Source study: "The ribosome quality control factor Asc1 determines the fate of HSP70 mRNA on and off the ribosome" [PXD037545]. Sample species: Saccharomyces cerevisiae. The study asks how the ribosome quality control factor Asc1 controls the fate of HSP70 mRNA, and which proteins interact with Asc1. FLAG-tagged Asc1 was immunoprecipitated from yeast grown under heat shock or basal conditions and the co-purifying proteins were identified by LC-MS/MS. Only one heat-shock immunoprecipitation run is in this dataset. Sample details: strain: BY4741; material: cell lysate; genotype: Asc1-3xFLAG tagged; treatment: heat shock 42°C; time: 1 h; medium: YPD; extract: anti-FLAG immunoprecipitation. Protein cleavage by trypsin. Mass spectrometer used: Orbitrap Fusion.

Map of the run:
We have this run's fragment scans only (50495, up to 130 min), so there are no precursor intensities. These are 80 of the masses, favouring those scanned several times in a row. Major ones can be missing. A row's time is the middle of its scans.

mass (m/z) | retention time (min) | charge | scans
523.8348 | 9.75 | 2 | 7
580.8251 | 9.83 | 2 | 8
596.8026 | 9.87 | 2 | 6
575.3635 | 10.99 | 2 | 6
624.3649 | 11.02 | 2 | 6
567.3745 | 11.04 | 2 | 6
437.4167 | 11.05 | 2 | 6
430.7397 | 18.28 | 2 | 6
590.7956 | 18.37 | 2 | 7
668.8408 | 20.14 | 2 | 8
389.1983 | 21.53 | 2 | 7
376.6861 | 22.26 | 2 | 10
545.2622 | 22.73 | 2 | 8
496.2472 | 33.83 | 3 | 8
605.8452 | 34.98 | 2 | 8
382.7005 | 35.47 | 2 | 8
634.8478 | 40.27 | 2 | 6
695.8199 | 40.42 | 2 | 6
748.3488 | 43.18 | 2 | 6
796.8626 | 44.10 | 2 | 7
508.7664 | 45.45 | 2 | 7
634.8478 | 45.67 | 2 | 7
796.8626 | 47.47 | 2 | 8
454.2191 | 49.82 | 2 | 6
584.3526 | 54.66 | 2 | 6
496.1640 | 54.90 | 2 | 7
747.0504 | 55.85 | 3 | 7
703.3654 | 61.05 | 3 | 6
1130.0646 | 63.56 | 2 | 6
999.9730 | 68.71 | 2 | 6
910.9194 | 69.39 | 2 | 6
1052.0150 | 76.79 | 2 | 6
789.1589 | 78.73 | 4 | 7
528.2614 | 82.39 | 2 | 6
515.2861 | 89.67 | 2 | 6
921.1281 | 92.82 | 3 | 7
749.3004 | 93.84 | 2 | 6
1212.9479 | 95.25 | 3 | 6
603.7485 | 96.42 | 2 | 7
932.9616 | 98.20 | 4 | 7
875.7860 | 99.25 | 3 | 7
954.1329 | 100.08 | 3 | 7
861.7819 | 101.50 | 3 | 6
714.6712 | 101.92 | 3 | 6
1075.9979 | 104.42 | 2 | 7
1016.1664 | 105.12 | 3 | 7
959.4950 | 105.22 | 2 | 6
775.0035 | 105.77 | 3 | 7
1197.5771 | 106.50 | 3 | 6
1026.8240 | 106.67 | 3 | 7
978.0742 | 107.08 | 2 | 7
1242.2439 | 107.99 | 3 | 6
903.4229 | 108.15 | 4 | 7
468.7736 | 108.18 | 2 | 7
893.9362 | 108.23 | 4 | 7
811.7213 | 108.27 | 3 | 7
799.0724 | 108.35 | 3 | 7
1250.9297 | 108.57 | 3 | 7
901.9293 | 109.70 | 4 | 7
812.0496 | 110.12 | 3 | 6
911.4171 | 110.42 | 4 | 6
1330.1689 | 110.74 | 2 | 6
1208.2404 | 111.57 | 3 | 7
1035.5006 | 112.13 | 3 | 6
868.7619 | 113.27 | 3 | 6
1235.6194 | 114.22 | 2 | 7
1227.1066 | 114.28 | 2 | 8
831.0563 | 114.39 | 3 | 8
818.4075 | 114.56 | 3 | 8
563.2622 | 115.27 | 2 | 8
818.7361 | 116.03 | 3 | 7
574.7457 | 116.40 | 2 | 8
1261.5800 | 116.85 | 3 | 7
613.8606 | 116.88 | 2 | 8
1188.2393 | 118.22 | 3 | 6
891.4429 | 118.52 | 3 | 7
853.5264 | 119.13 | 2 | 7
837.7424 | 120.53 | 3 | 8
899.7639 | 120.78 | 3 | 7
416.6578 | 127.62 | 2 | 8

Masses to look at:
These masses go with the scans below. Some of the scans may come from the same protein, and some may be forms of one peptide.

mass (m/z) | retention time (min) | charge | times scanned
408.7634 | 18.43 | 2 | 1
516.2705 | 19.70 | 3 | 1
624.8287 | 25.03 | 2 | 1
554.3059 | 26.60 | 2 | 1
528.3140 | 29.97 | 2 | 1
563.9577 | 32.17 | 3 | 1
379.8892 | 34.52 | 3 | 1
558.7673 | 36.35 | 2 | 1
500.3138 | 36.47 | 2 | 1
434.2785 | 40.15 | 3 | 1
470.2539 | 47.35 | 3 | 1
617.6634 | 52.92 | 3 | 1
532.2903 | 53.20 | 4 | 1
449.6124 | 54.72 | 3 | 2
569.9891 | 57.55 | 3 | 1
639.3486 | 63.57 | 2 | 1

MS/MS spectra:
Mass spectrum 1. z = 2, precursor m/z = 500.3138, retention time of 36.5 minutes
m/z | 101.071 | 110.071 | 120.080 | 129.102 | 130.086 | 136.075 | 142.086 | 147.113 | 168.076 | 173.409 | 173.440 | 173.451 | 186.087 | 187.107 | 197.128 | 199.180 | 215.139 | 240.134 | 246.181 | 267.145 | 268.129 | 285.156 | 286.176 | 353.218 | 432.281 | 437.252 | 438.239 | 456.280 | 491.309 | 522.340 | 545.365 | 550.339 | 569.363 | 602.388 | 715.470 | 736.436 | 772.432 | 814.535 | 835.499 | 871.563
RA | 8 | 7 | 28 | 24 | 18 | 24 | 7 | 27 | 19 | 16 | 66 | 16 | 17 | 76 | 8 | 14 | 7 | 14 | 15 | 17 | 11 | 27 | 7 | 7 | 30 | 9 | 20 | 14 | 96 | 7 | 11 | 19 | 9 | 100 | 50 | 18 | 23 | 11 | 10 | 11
Suggested sequence: QGVLGIK(+58.01)VK
Estimated confidence: moderate, 75%
Lower-ranked matches: something else (very low, 25%)
Source protein: Small ribosomal subunit protein uS3 (RPS3, P05750), if the peptide is right
Fragment ions:
y(1): 147.113
y(2): 246.181
y(3): 432.281
y(4): 545.365
y(5): 602.388
y(6): 715.470
y(7): 814.535
y(8): 871.563
b(2): 186.087
b(3): 285.156
y(1)-H2O: 129.102
y(1)-NH3: 130.086
b(2)-H2O: 168.076
b(3)-H2O: 267.145
b(3)-NH3: 268.129
b(5)-H2O: 437.252
b(5)-NH3: 438.239
b(6)-H2O: 550.339
b(7)-H2O: 736.436
b(8)-H2O: 835.499
a(1): 101.071
p-H2O++: 491.309
int. K(+58.01)V: 286.176
int. GIK(+58.01)V: 456.280

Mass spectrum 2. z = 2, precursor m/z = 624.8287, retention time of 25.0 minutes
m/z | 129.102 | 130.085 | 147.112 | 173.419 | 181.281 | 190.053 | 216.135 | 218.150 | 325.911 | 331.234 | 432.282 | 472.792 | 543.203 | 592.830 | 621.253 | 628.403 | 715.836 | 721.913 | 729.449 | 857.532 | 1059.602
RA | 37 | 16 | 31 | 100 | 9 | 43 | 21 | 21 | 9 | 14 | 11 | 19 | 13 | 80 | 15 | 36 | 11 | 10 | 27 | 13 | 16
Suggested sequence: (+42.01)-M(+15.99)DSKTPVTLAK
Estimated confidence: very high, 99%
Source protein: Small ribosomal subunit protein eS28B (RPS28B, P0C0X0)
Fragment ions:
y(1): 147.112
y(2): 218.150
y(3): 331.234
y(4): 432.282
y(6): 628.403
y(7): 729.449
y(9)++: 472.792
y(10): 1059.602
b(1): 190.053
b(5): 621.253
y(1)-H2O: 129.102
y(1)-NH3: 130.085
p-CH4SO++: 592.830
int. SK: 216.135

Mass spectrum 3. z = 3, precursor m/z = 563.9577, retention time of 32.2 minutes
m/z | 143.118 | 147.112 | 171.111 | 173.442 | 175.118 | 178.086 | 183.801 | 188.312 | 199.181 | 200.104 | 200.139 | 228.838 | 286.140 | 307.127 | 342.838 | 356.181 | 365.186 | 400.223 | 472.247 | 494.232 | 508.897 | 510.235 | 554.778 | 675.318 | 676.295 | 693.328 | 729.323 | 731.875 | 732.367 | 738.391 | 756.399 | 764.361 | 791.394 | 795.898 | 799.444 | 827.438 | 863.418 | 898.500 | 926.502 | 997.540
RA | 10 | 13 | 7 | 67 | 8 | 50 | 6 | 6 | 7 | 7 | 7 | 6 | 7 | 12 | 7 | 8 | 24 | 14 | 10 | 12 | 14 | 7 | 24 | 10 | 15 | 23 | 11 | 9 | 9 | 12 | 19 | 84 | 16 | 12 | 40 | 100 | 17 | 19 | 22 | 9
Suggested sequence: VQDRGLSAVAQAESMK
Estimated confidence: very high, 99%
Source protein: Small ribosomal subunit protein uS3 (RPS3, P05750)
Fragment ions:
y(1): 147.112
y(3): 365.186
y(4): 494.232
y(6): 693.328
y(7): 764.361
y(8): 863.418
y(14)++: 731.875
y(15)++: 795.898
b(7): 756.399
b(8): 827.438
b(9): 926.502
b(10): 997.540
y(6)-H2O: 675.318
y(6)-NH3: 676.295
b(7)-H2O: 738.391
a(2): 200.139
a(8): 799.444
int. GL-CO: 143.118
int. GL: 171.111
int. AQ: 200.104

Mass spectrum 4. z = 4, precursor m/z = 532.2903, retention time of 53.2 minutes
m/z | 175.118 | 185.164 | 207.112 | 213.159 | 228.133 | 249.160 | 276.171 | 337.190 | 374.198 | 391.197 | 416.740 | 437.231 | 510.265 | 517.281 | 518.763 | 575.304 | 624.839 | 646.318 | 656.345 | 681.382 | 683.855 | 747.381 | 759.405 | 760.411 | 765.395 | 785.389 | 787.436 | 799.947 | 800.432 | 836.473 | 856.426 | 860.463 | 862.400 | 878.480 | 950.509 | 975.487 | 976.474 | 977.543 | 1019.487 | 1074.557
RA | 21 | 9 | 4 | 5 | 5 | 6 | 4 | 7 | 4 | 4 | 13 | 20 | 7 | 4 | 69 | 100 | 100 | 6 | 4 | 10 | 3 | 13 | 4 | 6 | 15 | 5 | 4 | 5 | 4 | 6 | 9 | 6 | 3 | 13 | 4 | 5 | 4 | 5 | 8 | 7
Suggested sequence: FKYAPGTIVLYAERVQDR
Estimated confidence: very high, 99%
Source protein: Small ribosomal subunit protein uS3 (RPS3, P05750)
Fragment ions:
y(1): 175.118
y(4): 517.281
y(5)++: 337.190
y(7)++: 437.231
y(8)++: 518.763
y(9)++: 575.304
y(10)++: 624.839
y(11)++: 681.382
y(13)++: 760.411
b(2): 276.171
b(4): 510.265
b(7): 765.395
b(8): 878.480
b(9): 977.543
y(5)-NH3: 656.345
y(6)-NH3: 785.389
y(7)-NH3: 856.426
y(8)-NH3: 1019.487
y(14)-H2O++: 799.947
y(14)-NH3++: 800.432
b(7)-H2O: 747.381
b(7)-H2O++: 374.198
b(8)-H2O: 860.463
int. IV-CO: 185.164
int. IV: 213.159
int. VQ: 228.133

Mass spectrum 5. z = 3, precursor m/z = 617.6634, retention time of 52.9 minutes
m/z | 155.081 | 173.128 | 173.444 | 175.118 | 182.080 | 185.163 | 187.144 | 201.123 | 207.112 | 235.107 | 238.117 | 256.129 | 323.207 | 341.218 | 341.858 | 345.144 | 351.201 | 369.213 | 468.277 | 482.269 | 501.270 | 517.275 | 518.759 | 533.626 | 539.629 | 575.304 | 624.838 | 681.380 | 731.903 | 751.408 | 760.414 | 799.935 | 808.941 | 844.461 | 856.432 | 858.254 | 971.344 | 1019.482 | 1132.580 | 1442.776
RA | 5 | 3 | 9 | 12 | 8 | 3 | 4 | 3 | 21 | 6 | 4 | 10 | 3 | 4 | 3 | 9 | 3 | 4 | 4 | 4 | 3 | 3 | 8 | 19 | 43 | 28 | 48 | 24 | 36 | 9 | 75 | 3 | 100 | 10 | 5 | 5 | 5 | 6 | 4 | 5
Against scan 4, the neutral mass is about 275.16 Da lighter. Recurring here: scan 4's y(1), y(4), y(8)++, y(9)++, y(10)++, y(11)++ and y(13)++. Moved by the same mass: scan 4's b(4) to 235.107 (b(2) here).
Suggested sequence: YAPGTIVLYAERVQDR
Estimated confidence: very high, 99%
Source protein: Small ribosomal subunit protein uS3 (RPS3, P05750)
Fragment ions:
y(1): 175.118
y(4): 517.275
y(8)++: 518.759
y(9)++: 575.304
y(10)++: 624.838
y(11)++: 681.380
y(12)++: 731.903
y(13)++: 760.414
y(14)++: 808.941
y(14)+++: 539.629
y(15)++: 844.461
b(2): 235.107
y(7)-NH3: 856.432
y(8)-NH3: 1019.482
y(9)-NH3: 1132.580
y(13)-H2O++: 751.408
y(14)-H2O++: 799.935
a(2): 207.112
int. PG: 155.081
int. PGT-H2O: 238.117
int. PGT: 256.129
int. PGTI: 369.213

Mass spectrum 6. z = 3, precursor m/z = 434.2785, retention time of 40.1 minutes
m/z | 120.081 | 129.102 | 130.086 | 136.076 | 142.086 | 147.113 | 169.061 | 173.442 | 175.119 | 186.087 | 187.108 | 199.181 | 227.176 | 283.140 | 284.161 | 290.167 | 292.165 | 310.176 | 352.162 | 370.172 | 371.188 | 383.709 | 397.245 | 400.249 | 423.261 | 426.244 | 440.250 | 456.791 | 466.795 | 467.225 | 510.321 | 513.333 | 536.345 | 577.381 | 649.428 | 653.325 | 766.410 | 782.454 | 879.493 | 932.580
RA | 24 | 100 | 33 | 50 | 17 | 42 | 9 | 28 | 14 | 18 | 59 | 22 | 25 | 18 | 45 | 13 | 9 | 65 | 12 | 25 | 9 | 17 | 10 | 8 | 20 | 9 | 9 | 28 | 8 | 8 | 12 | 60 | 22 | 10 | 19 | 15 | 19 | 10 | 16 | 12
Suggested sequence: FKLLNGLAIRR
Estimated confidence: very high, 99%
Source protein: Small ribosomal subunit protein uS3 (RPS3, P05750)
Fragment ions:
y(1): 175.119
y(7)++: 400.249
y(8)++: 456.791
y(9)++: 513.333
y(10)++: 577.381
F immonium: 120.081

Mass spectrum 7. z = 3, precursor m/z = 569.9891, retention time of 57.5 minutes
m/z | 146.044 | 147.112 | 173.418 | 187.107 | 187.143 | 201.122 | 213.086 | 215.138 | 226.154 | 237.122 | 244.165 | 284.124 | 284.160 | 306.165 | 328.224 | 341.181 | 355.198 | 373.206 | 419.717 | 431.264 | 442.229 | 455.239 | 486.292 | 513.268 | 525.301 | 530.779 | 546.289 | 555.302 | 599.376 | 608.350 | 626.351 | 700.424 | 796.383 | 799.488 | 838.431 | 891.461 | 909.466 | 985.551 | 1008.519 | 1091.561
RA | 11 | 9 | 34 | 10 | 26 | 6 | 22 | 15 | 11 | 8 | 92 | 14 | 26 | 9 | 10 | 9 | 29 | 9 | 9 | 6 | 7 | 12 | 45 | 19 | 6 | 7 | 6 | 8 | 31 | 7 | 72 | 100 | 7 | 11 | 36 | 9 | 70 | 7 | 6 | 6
Suggested sequence: TGPK(+58.01)ALPDAVTIIEPK
Estimated confidence: moderate, 70%
Lower-ranked matches: something else (very low, 30%)
Source protein: Small ribosomal subunit protein uS3 (RPS3, P05750), if the peptide is right
Fragment ions:
y(1): 147.112
y(2): 244.165
y(3): 373.206
y(3)++: 187.107
y(4): 486.292
y(5): 599.376
y(6): 700.424
y(7): 799.488
y(9): 985.551
b(4): 442.229
b(5): 513.268
b(6): 626.351
b(8): 838.431
b(8)++: 419.717
b(9): 909.466
b(9)++: 455.239
b(10): 1008.519
b(11)++: 555.302
y(2)-H2O: 226.154
y(3)-H2O: 355.198
b(6)-H2O: 608.350
b(9)-H2O: 891.461
b(11)-H2O: 1091.561
b(11)-H2O++: 546.289
int. TI-CO: 187.143
int. VT: 201.122
int. PD: 213.086
int. TI: 215.138
int. PDA: 284.124
int. PK(+58.01): 284.160
int. TII: 328.224
int. GPK(+58.01): 341.181

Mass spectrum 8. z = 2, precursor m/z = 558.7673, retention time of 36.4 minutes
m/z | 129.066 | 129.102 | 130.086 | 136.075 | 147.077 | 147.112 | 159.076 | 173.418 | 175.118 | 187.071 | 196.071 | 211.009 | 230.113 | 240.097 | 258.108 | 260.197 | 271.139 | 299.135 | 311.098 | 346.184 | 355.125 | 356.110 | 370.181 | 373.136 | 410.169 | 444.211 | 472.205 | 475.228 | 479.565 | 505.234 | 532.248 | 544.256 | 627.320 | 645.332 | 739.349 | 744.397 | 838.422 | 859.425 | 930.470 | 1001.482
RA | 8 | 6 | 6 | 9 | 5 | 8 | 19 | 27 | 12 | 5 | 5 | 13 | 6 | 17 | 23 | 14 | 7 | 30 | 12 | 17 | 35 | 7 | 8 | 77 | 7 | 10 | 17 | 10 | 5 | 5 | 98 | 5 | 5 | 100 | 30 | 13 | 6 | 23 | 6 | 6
Suggested sequence: (+27.99)-TQDVLGENGR
Estimated confidence: high, 85%
Lower-ranked matches: something else (very low, 15%)
Source protein: Small ribosomal subunit protein uS3 (RPS3, P05750)
Fragment ions:
y(1): 175.118
y(3): 346.184
y(4): 475.228
y(5): 532.248
y(6): 645.332
y(7): 744.397
y(8): 859.425
b(2): 258.108
b(3): 373.136
b(4): 472.205
y(6)-H2O: 627.320
b(2)-H2O: 240.097
b(3)-H2O: 355.125
b(3)-NH3: 356.110
a(2): 230.113
a(4): 444.211
int. GE-CO: 159.076
int. GE: 187.071

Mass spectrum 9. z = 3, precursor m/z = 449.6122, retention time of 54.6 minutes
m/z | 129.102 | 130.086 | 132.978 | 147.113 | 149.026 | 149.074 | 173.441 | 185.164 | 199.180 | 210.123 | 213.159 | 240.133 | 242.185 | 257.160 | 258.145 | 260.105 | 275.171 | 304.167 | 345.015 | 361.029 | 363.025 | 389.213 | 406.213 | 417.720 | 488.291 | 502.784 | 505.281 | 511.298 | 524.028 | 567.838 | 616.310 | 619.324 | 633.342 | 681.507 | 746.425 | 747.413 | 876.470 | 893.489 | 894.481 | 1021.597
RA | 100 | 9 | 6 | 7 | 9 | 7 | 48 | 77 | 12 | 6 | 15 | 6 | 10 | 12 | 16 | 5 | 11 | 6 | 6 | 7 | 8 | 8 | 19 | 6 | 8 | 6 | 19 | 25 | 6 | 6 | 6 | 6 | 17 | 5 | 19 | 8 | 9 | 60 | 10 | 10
Suggested sequence: VIIKFLQVMQK
Estimated confidence: very high, 99%
Source protein: Small ribosomal subunit protein uS8A (RPS22A, P0C0W1) (or a close relative)
Fragment ions:
y(1): 147.113
y(2): 275.171
y(3): 406.213
y(4): 505.281
y(5): 633.342
y(6): 746.425
y(7): 893.489
y(8): 1021.597
y(8)++: 511.298
y(9)++: 567.838
b(2): 213.159
y(1)-H2O: 129.102
y(1)-NH3: 130.086
y(2)-H2O: 257.160
y(2)-NH3: 258.145
y(5)-NH3: 616.310
y(7)-NH3: 876.470
y(8)-NH3++: 502.784
a(2): 185.164
int. IK: 242.185
int. MQ: 260.105
int. FLQV: 488.291

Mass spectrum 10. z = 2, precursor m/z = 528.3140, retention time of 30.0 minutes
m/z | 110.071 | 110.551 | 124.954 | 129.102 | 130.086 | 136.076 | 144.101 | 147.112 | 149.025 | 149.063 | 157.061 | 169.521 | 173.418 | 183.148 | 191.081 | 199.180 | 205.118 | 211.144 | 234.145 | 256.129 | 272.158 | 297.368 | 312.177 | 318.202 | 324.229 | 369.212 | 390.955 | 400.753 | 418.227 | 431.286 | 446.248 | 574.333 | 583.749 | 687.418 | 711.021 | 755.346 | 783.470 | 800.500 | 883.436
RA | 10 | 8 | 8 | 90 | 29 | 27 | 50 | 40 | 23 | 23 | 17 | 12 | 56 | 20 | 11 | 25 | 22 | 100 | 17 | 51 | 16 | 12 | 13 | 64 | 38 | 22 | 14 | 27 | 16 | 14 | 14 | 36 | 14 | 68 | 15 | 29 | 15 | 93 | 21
Suggested sequence: (+27.99)-QVLIRPSSK
Estimated confidence: low, 45%
Lower-ranked matches: (+27.99)-QVLLRPSSK (low, 45%)
Source protein: Small ribosomal subunit protein uS8A (RPS22A, P0C0W1) (or a close relative)
Fragment ions under the best match:
y(1): 147.112
y(2): 234.145
y(4): 418.227
y(5): 574.333
y(6): 687.418
y(7): 800.500
y(7)++: 400.753
b(1): 157.061
b(2): 256.129
b(3): 369.212
y(1)-H2O: 129.102
y(1)-NH3: 130.086
y(7)-NH3: 783.470

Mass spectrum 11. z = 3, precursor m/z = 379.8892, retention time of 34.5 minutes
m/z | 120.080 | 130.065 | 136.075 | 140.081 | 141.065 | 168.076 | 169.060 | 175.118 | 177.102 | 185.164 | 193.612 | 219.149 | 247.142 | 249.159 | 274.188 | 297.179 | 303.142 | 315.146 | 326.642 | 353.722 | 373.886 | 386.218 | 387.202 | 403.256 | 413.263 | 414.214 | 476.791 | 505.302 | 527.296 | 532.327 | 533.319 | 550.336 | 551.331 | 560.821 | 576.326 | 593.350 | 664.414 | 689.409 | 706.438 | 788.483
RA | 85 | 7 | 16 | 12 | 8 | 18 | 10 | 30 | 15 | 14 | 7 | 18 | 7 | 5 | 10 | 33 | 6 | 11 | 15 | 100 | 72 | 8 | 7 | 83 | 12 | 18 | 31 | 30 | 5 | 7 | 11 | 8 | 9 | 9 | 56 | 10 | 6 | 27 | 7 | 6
Suggested sequence: QGFVIYRVR
Estimated confidence: very high, 99%
Source protein: Large ribosomal subunit protein eL15A (RPL15A, P05748) (or a close relative)
Fragment ions:
y(1): 175.118
y(2): 274.188
y(4): 593.350
y(4)++: 297.179
y(5): 706.438
y(5)++: 353.722
y(6)++: 403.256
y(7)++: 476.791
y(8)++: 505.302
y(3)-NH3: 413.263
y(4)-NH3: 576.326
y(5)-NH3: 689.409
y(6)-NH3: 788.483
b(2)-H2O: 168.076
b(2)-NH3: 169.060
b(3)-H2O: 315.146
b(4)-H2O: 414.214
b(5)-H2O: 527.296
p-H2O+++: 373.886
int. FV-CO: 219.149
int. FV: 247.142
int. VIYR: 532.327
F immonium: 120.080
Y immonium: 136.075

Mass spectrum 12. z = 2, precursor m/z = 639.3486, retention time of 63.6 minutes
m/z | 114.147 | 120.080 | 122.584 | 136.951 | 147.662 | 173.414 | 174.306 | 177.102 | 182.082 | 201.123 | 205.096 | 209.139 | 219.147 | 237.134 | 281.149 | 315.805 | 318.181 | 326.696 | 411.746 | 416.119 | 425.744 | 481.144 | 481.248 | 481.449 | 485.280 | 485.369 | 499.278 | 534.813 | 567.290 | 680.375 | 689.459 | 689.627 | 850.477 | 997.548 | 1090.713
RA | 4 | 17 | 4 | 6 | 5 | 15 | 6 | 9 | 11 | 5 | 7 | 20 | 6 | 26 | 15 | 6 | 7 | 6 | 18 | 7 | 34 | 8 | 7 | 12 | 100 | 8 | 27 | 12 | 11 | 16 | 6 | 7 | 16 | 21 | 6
Suggested sequence: HVSGK(+58.01)ILGFVY
Estimated confidence: moderate, 70%
Lower-ranked matches: something else (very low, 30%)
Source protein: Small ribosomal subunit protein uS8A (RPS22A, P0C0W1) (or a close relative), if the peptide is right
Fragment ions:
y(1): 182.082
y(2): 281.149
b(2): 237.134
b(5): 567.290
b(6): 680.375
b(8): 850.477
b(8)++: 425.744
b(9): 997.548
b(9)++: 499.278
a(2): 209.139
int. GF-CO: 177.102
int. GF: 205.096
int. LGF: 318.181
F immonium: 120.080

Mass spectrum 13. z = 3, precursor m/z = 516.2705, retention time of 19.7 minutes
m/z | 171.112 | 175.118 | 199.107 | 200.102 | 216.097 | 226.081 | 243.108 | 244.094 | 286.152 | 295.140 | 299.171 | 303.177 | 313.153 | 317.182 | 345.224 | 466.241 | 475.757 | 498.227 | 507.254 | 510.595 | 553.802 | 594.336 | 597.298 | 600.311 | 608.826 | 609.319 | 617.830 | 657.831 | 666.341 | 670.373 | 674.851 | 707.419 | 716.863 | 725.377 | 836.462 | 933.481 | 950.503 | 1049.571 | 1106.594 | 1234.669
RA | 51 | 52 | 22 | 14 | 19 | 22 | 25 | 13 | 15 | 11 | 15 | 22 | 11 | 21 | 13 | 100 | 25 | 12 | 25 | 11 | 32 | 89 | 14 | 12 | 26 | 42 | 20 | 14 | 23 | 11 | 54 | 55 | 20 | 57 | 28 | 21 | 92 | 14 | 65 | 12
Suggested sequence: PTNQGVNELKYQR
Estimated confidence: very high, 99%
Source protein: Large ribosomal subunit protein eL15A (RPL15A, P05748) (or a close relative)
Fragment ions:
y(1): 175.118
y(2): 303.177
y(3): 466.241
y(4): 594.336
y(5): 707.419
y(6): 836.462
y(7): 950.503
y(7)++: 475.757
y(8): 1049.571
y(9): 1106.594
y(9)++: 553.802
y(10)++: 617.830
y(11)++: 674.851
y(12)++: 725.377
b(2): 199.107
b(3): 313.153
b(5): 498.227
b(6): 597.298
y(2)-NH3: 286.152
y(7)-NH3: 933.481
y(10)-H2O++: 608.826
y(10)-NH3++: 609.319
y(11)-NH3++: 666.341
y(12)-NH3++: 716.863
b(3)-H2O: 295.140
a(2): 171.112
p-NH3+++: 510.595
int. TN: 216.097
int. NE-H2O: 226.081
int. NQ: 243.108
int. NE: 244.094

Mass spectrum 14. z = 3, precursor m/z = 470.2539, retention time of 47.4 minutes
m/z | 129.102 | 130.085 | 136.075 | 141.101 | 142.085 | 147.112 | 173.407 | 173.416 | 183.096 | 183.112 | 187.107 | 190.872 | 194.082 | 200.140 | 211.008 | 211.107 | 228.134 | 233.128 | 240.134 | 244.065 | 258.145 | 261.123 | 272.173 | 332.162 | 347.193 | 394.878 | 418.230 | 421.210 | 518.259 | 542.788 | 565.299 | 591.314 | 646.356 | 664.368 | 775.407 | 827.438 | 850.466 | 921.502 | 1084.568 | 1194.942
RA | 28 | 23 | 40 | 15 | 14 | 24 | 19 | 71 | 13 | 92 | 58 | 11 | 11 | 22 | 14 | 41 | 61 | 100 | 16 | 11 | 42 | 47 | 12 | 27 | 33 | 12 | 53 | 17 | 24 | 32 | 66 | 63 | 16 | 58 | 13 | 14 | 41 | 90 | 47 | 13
Suggested sequence: LNPYAK(+58.01)VFAAEK
Estimated confidence: moderate, 75%
Lower-ranked matches: something else (very low, 25%)
Source protein: Large ribosomal subunit protein uL4A (RPL4A, P10664) (or a close relative), if the peptide is right
Fragment ions:
y(1): 147.112
y(3): 347.193
y(4): 418.230
y(5): 565.299
y(6): 664.368
y(7): 850.466
y(8): 921.502
y(9): 1084.568
y(9)++: 542.788
y(10)++: 591.314
b(2): 228.134
y(1)-H2O: 129.102
y(1)-NH3: 130.085
y(2)-H2O: 258.145
y(6)-H2O: 646.356
b(2)-NH3: 211.107
b(7)-NH3: 827.438
a(2): 200.140
int. PY-CO: 233.128
int. PY: 261.123
int. PYA: 332.162
int. YAK(+58.01): 421.210
int. PYAK(+58.01): 518.259
Y immonium: 136.075

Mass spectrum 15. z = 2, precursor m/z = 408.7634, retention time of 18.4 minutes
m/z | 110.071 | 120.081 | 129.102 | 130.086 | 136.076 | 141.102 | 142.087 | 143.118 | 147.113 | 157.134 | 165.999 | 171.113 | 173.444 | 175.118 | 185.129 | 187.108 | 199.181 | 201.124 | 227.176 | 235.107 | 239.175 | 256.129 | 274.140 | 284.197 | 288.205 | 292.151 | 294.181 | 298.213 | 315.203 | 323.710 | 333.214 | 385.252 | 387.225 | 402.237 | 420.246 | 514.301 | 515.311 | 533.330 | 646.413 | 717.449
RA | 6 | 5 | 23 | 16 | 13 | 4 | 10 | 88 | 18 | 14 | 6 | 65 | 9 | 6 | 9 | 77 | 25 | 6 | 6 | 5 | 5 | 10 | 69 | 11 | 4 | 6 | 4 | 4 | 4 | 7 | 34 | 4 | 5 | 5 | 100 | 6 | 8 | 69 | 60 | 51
Suggested sequence: VALISK(+58.01)K
Estimated confidence: moderate, 75%
Lower-ranked matches: something else (very low, 25%)
Source protein: Small ribosomal subunit protein uS3 (RPS3, P05750), if the peptide is right
Fragment ions:
y(1): 147.113
y(2): 333.214
y(3): 420.246
y(4): 533.330
y(5): 646.413
y(5)++: 323.710
y(6): 717.449
b(2): 171.113
b(3): 284.197
y(1)-H2O: 129.102
y(1)-NH3: 130.086
y(2)-H2O: 315.203
y(3)-H2O: 402.237
a(2): 143.118
int. AL-CO: 157.134
int. AL: 185.129
int. LI-CO: 199.181
int. IS: 201.124
int. LI: 227.176
int. SK(+58.01)-H2O: 256.129
int. SK(+58.01): 274.140
int. ALI: 298.213
int. ISK(+58.01): 387.225

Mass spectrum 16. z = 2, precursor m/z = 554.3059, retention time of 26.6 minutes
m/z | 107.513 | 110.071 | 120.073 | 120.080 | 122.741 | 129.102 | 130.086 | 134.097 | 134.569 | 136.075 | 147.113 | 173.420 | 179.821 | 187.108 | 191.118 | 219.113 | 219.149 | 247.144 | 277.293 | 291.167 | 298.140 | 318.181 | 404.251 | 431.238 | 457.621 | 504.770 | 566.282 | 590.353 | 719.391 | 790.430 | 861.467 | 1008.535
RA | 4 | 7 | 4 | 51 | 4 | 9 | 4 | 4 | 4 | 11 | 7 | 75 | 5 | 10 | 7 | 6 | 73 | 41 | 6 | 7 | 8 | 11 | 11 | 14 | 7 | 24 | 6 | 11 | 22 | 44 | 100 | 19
Suggested sequence: VFAAEK(+58.01)LGSK
Estimated confidence: moderate, 75%
Lower-ranked matches: something else (very low, 25%)
Source protein: Large ribosomal subunit protein uL4A (RPL4A, P10664) (or a close relative), if the peptide is right
Fragment ions:
y(1): 147.113
y(3): 291.167
y(4): 404.251
y(5): 590.353
y(6): 719.391
y(7): 790.430
y(8): 861.467
y(8)++: 431.238
y(9): 1008.535
y(9)++: 504.770
b(2): 247.144
b(3): 318.181
y(1)-H2O: 129.102
y(1)-NH3: 130.086
a(2): 219.149
int. FA-CO: 191.118
int. FA: 219.113
F immonium: 120.080

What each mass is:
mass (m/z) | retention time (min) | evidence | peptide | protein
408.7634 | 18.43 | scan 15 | VALISK(+58.01)K (uncertain) | RPS3, if the peptide is right
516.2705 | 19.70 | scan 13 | PTNQGVNELKYQR | RPL15A (or a close relative)
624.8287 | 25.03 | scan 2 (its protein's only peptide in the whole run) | (+42.01)-M(+15.99)DSKTPVTLAK | RPS28B (rests on one peptide)
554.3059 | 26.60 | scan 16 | VFAAEK(+58.01)LGSK (uncertain) | RPL4A (or a close relative), if the peptide is right
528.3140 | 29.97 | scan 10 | (+27.99)-QVLIRPSSK (I or L uncertain) | RPS22A (or a close relative)
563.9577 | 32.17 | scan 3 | VQDRGLSAVAQAESMK | RPS3
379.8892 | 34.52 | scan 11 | QGFVIYRVR | RPL15A (or a close relative)
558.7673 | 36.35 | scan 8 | (+27.99)-TQDVLGENGR | RPS3
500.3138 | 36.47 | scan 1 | QGVLGIK(+58.01)VK (uncertain) | RPS3, if the peptide is right
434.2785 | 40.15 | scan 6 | FKLLNGLAIRR | RPS3
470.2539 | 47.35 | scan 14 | LNPYAK(+58.01)VFAAEK (uncertain) | RPL4A (or a close relative), if the peptide is right
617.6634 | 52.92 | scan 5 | YAPGTIVLYAERVQDR | RPS3
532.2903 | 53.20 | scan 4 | FKYAPGTIVLYAERVQDR | RPS3
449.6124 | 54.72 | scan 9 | VIIKFLQVMQK | RPS22A (or a close relative)
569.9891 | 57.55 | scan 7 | TGPK(+58.01)ALPDAVTIIEPK (uncertain) | RPS3, if the peptide is right
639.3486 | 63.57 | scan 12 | HVSGK(+58.01)ILGFVY (uncertain) | RPS22A (or a close relative), if the peptide is right

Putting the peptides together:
- Scans 3, 4, 5, 6 and 8: 5 peptides of Small ribosomal subunit protein uS3 (RPS3, P05750). These scans cover residues 55-64 and 77-117 of its 240 residues. Scans 1, 7 and 15 may belong here too.
- Scans 9 and 10: 2 peptides of Small ribosomal subunit protein uS8A (RPS22A, P0C0W1). These scans cover residues 24-43 of its 130 residues. Each could also come from a close relative. Scan 12 may belong here too.
- Scans 11 and 13: 2 peptides of Large ribosomal subunit protein eL15A (RPL15A, P05748). These scans cover residues 57-65 and 84-96 of its 204 residues. Each could also come from a close relative.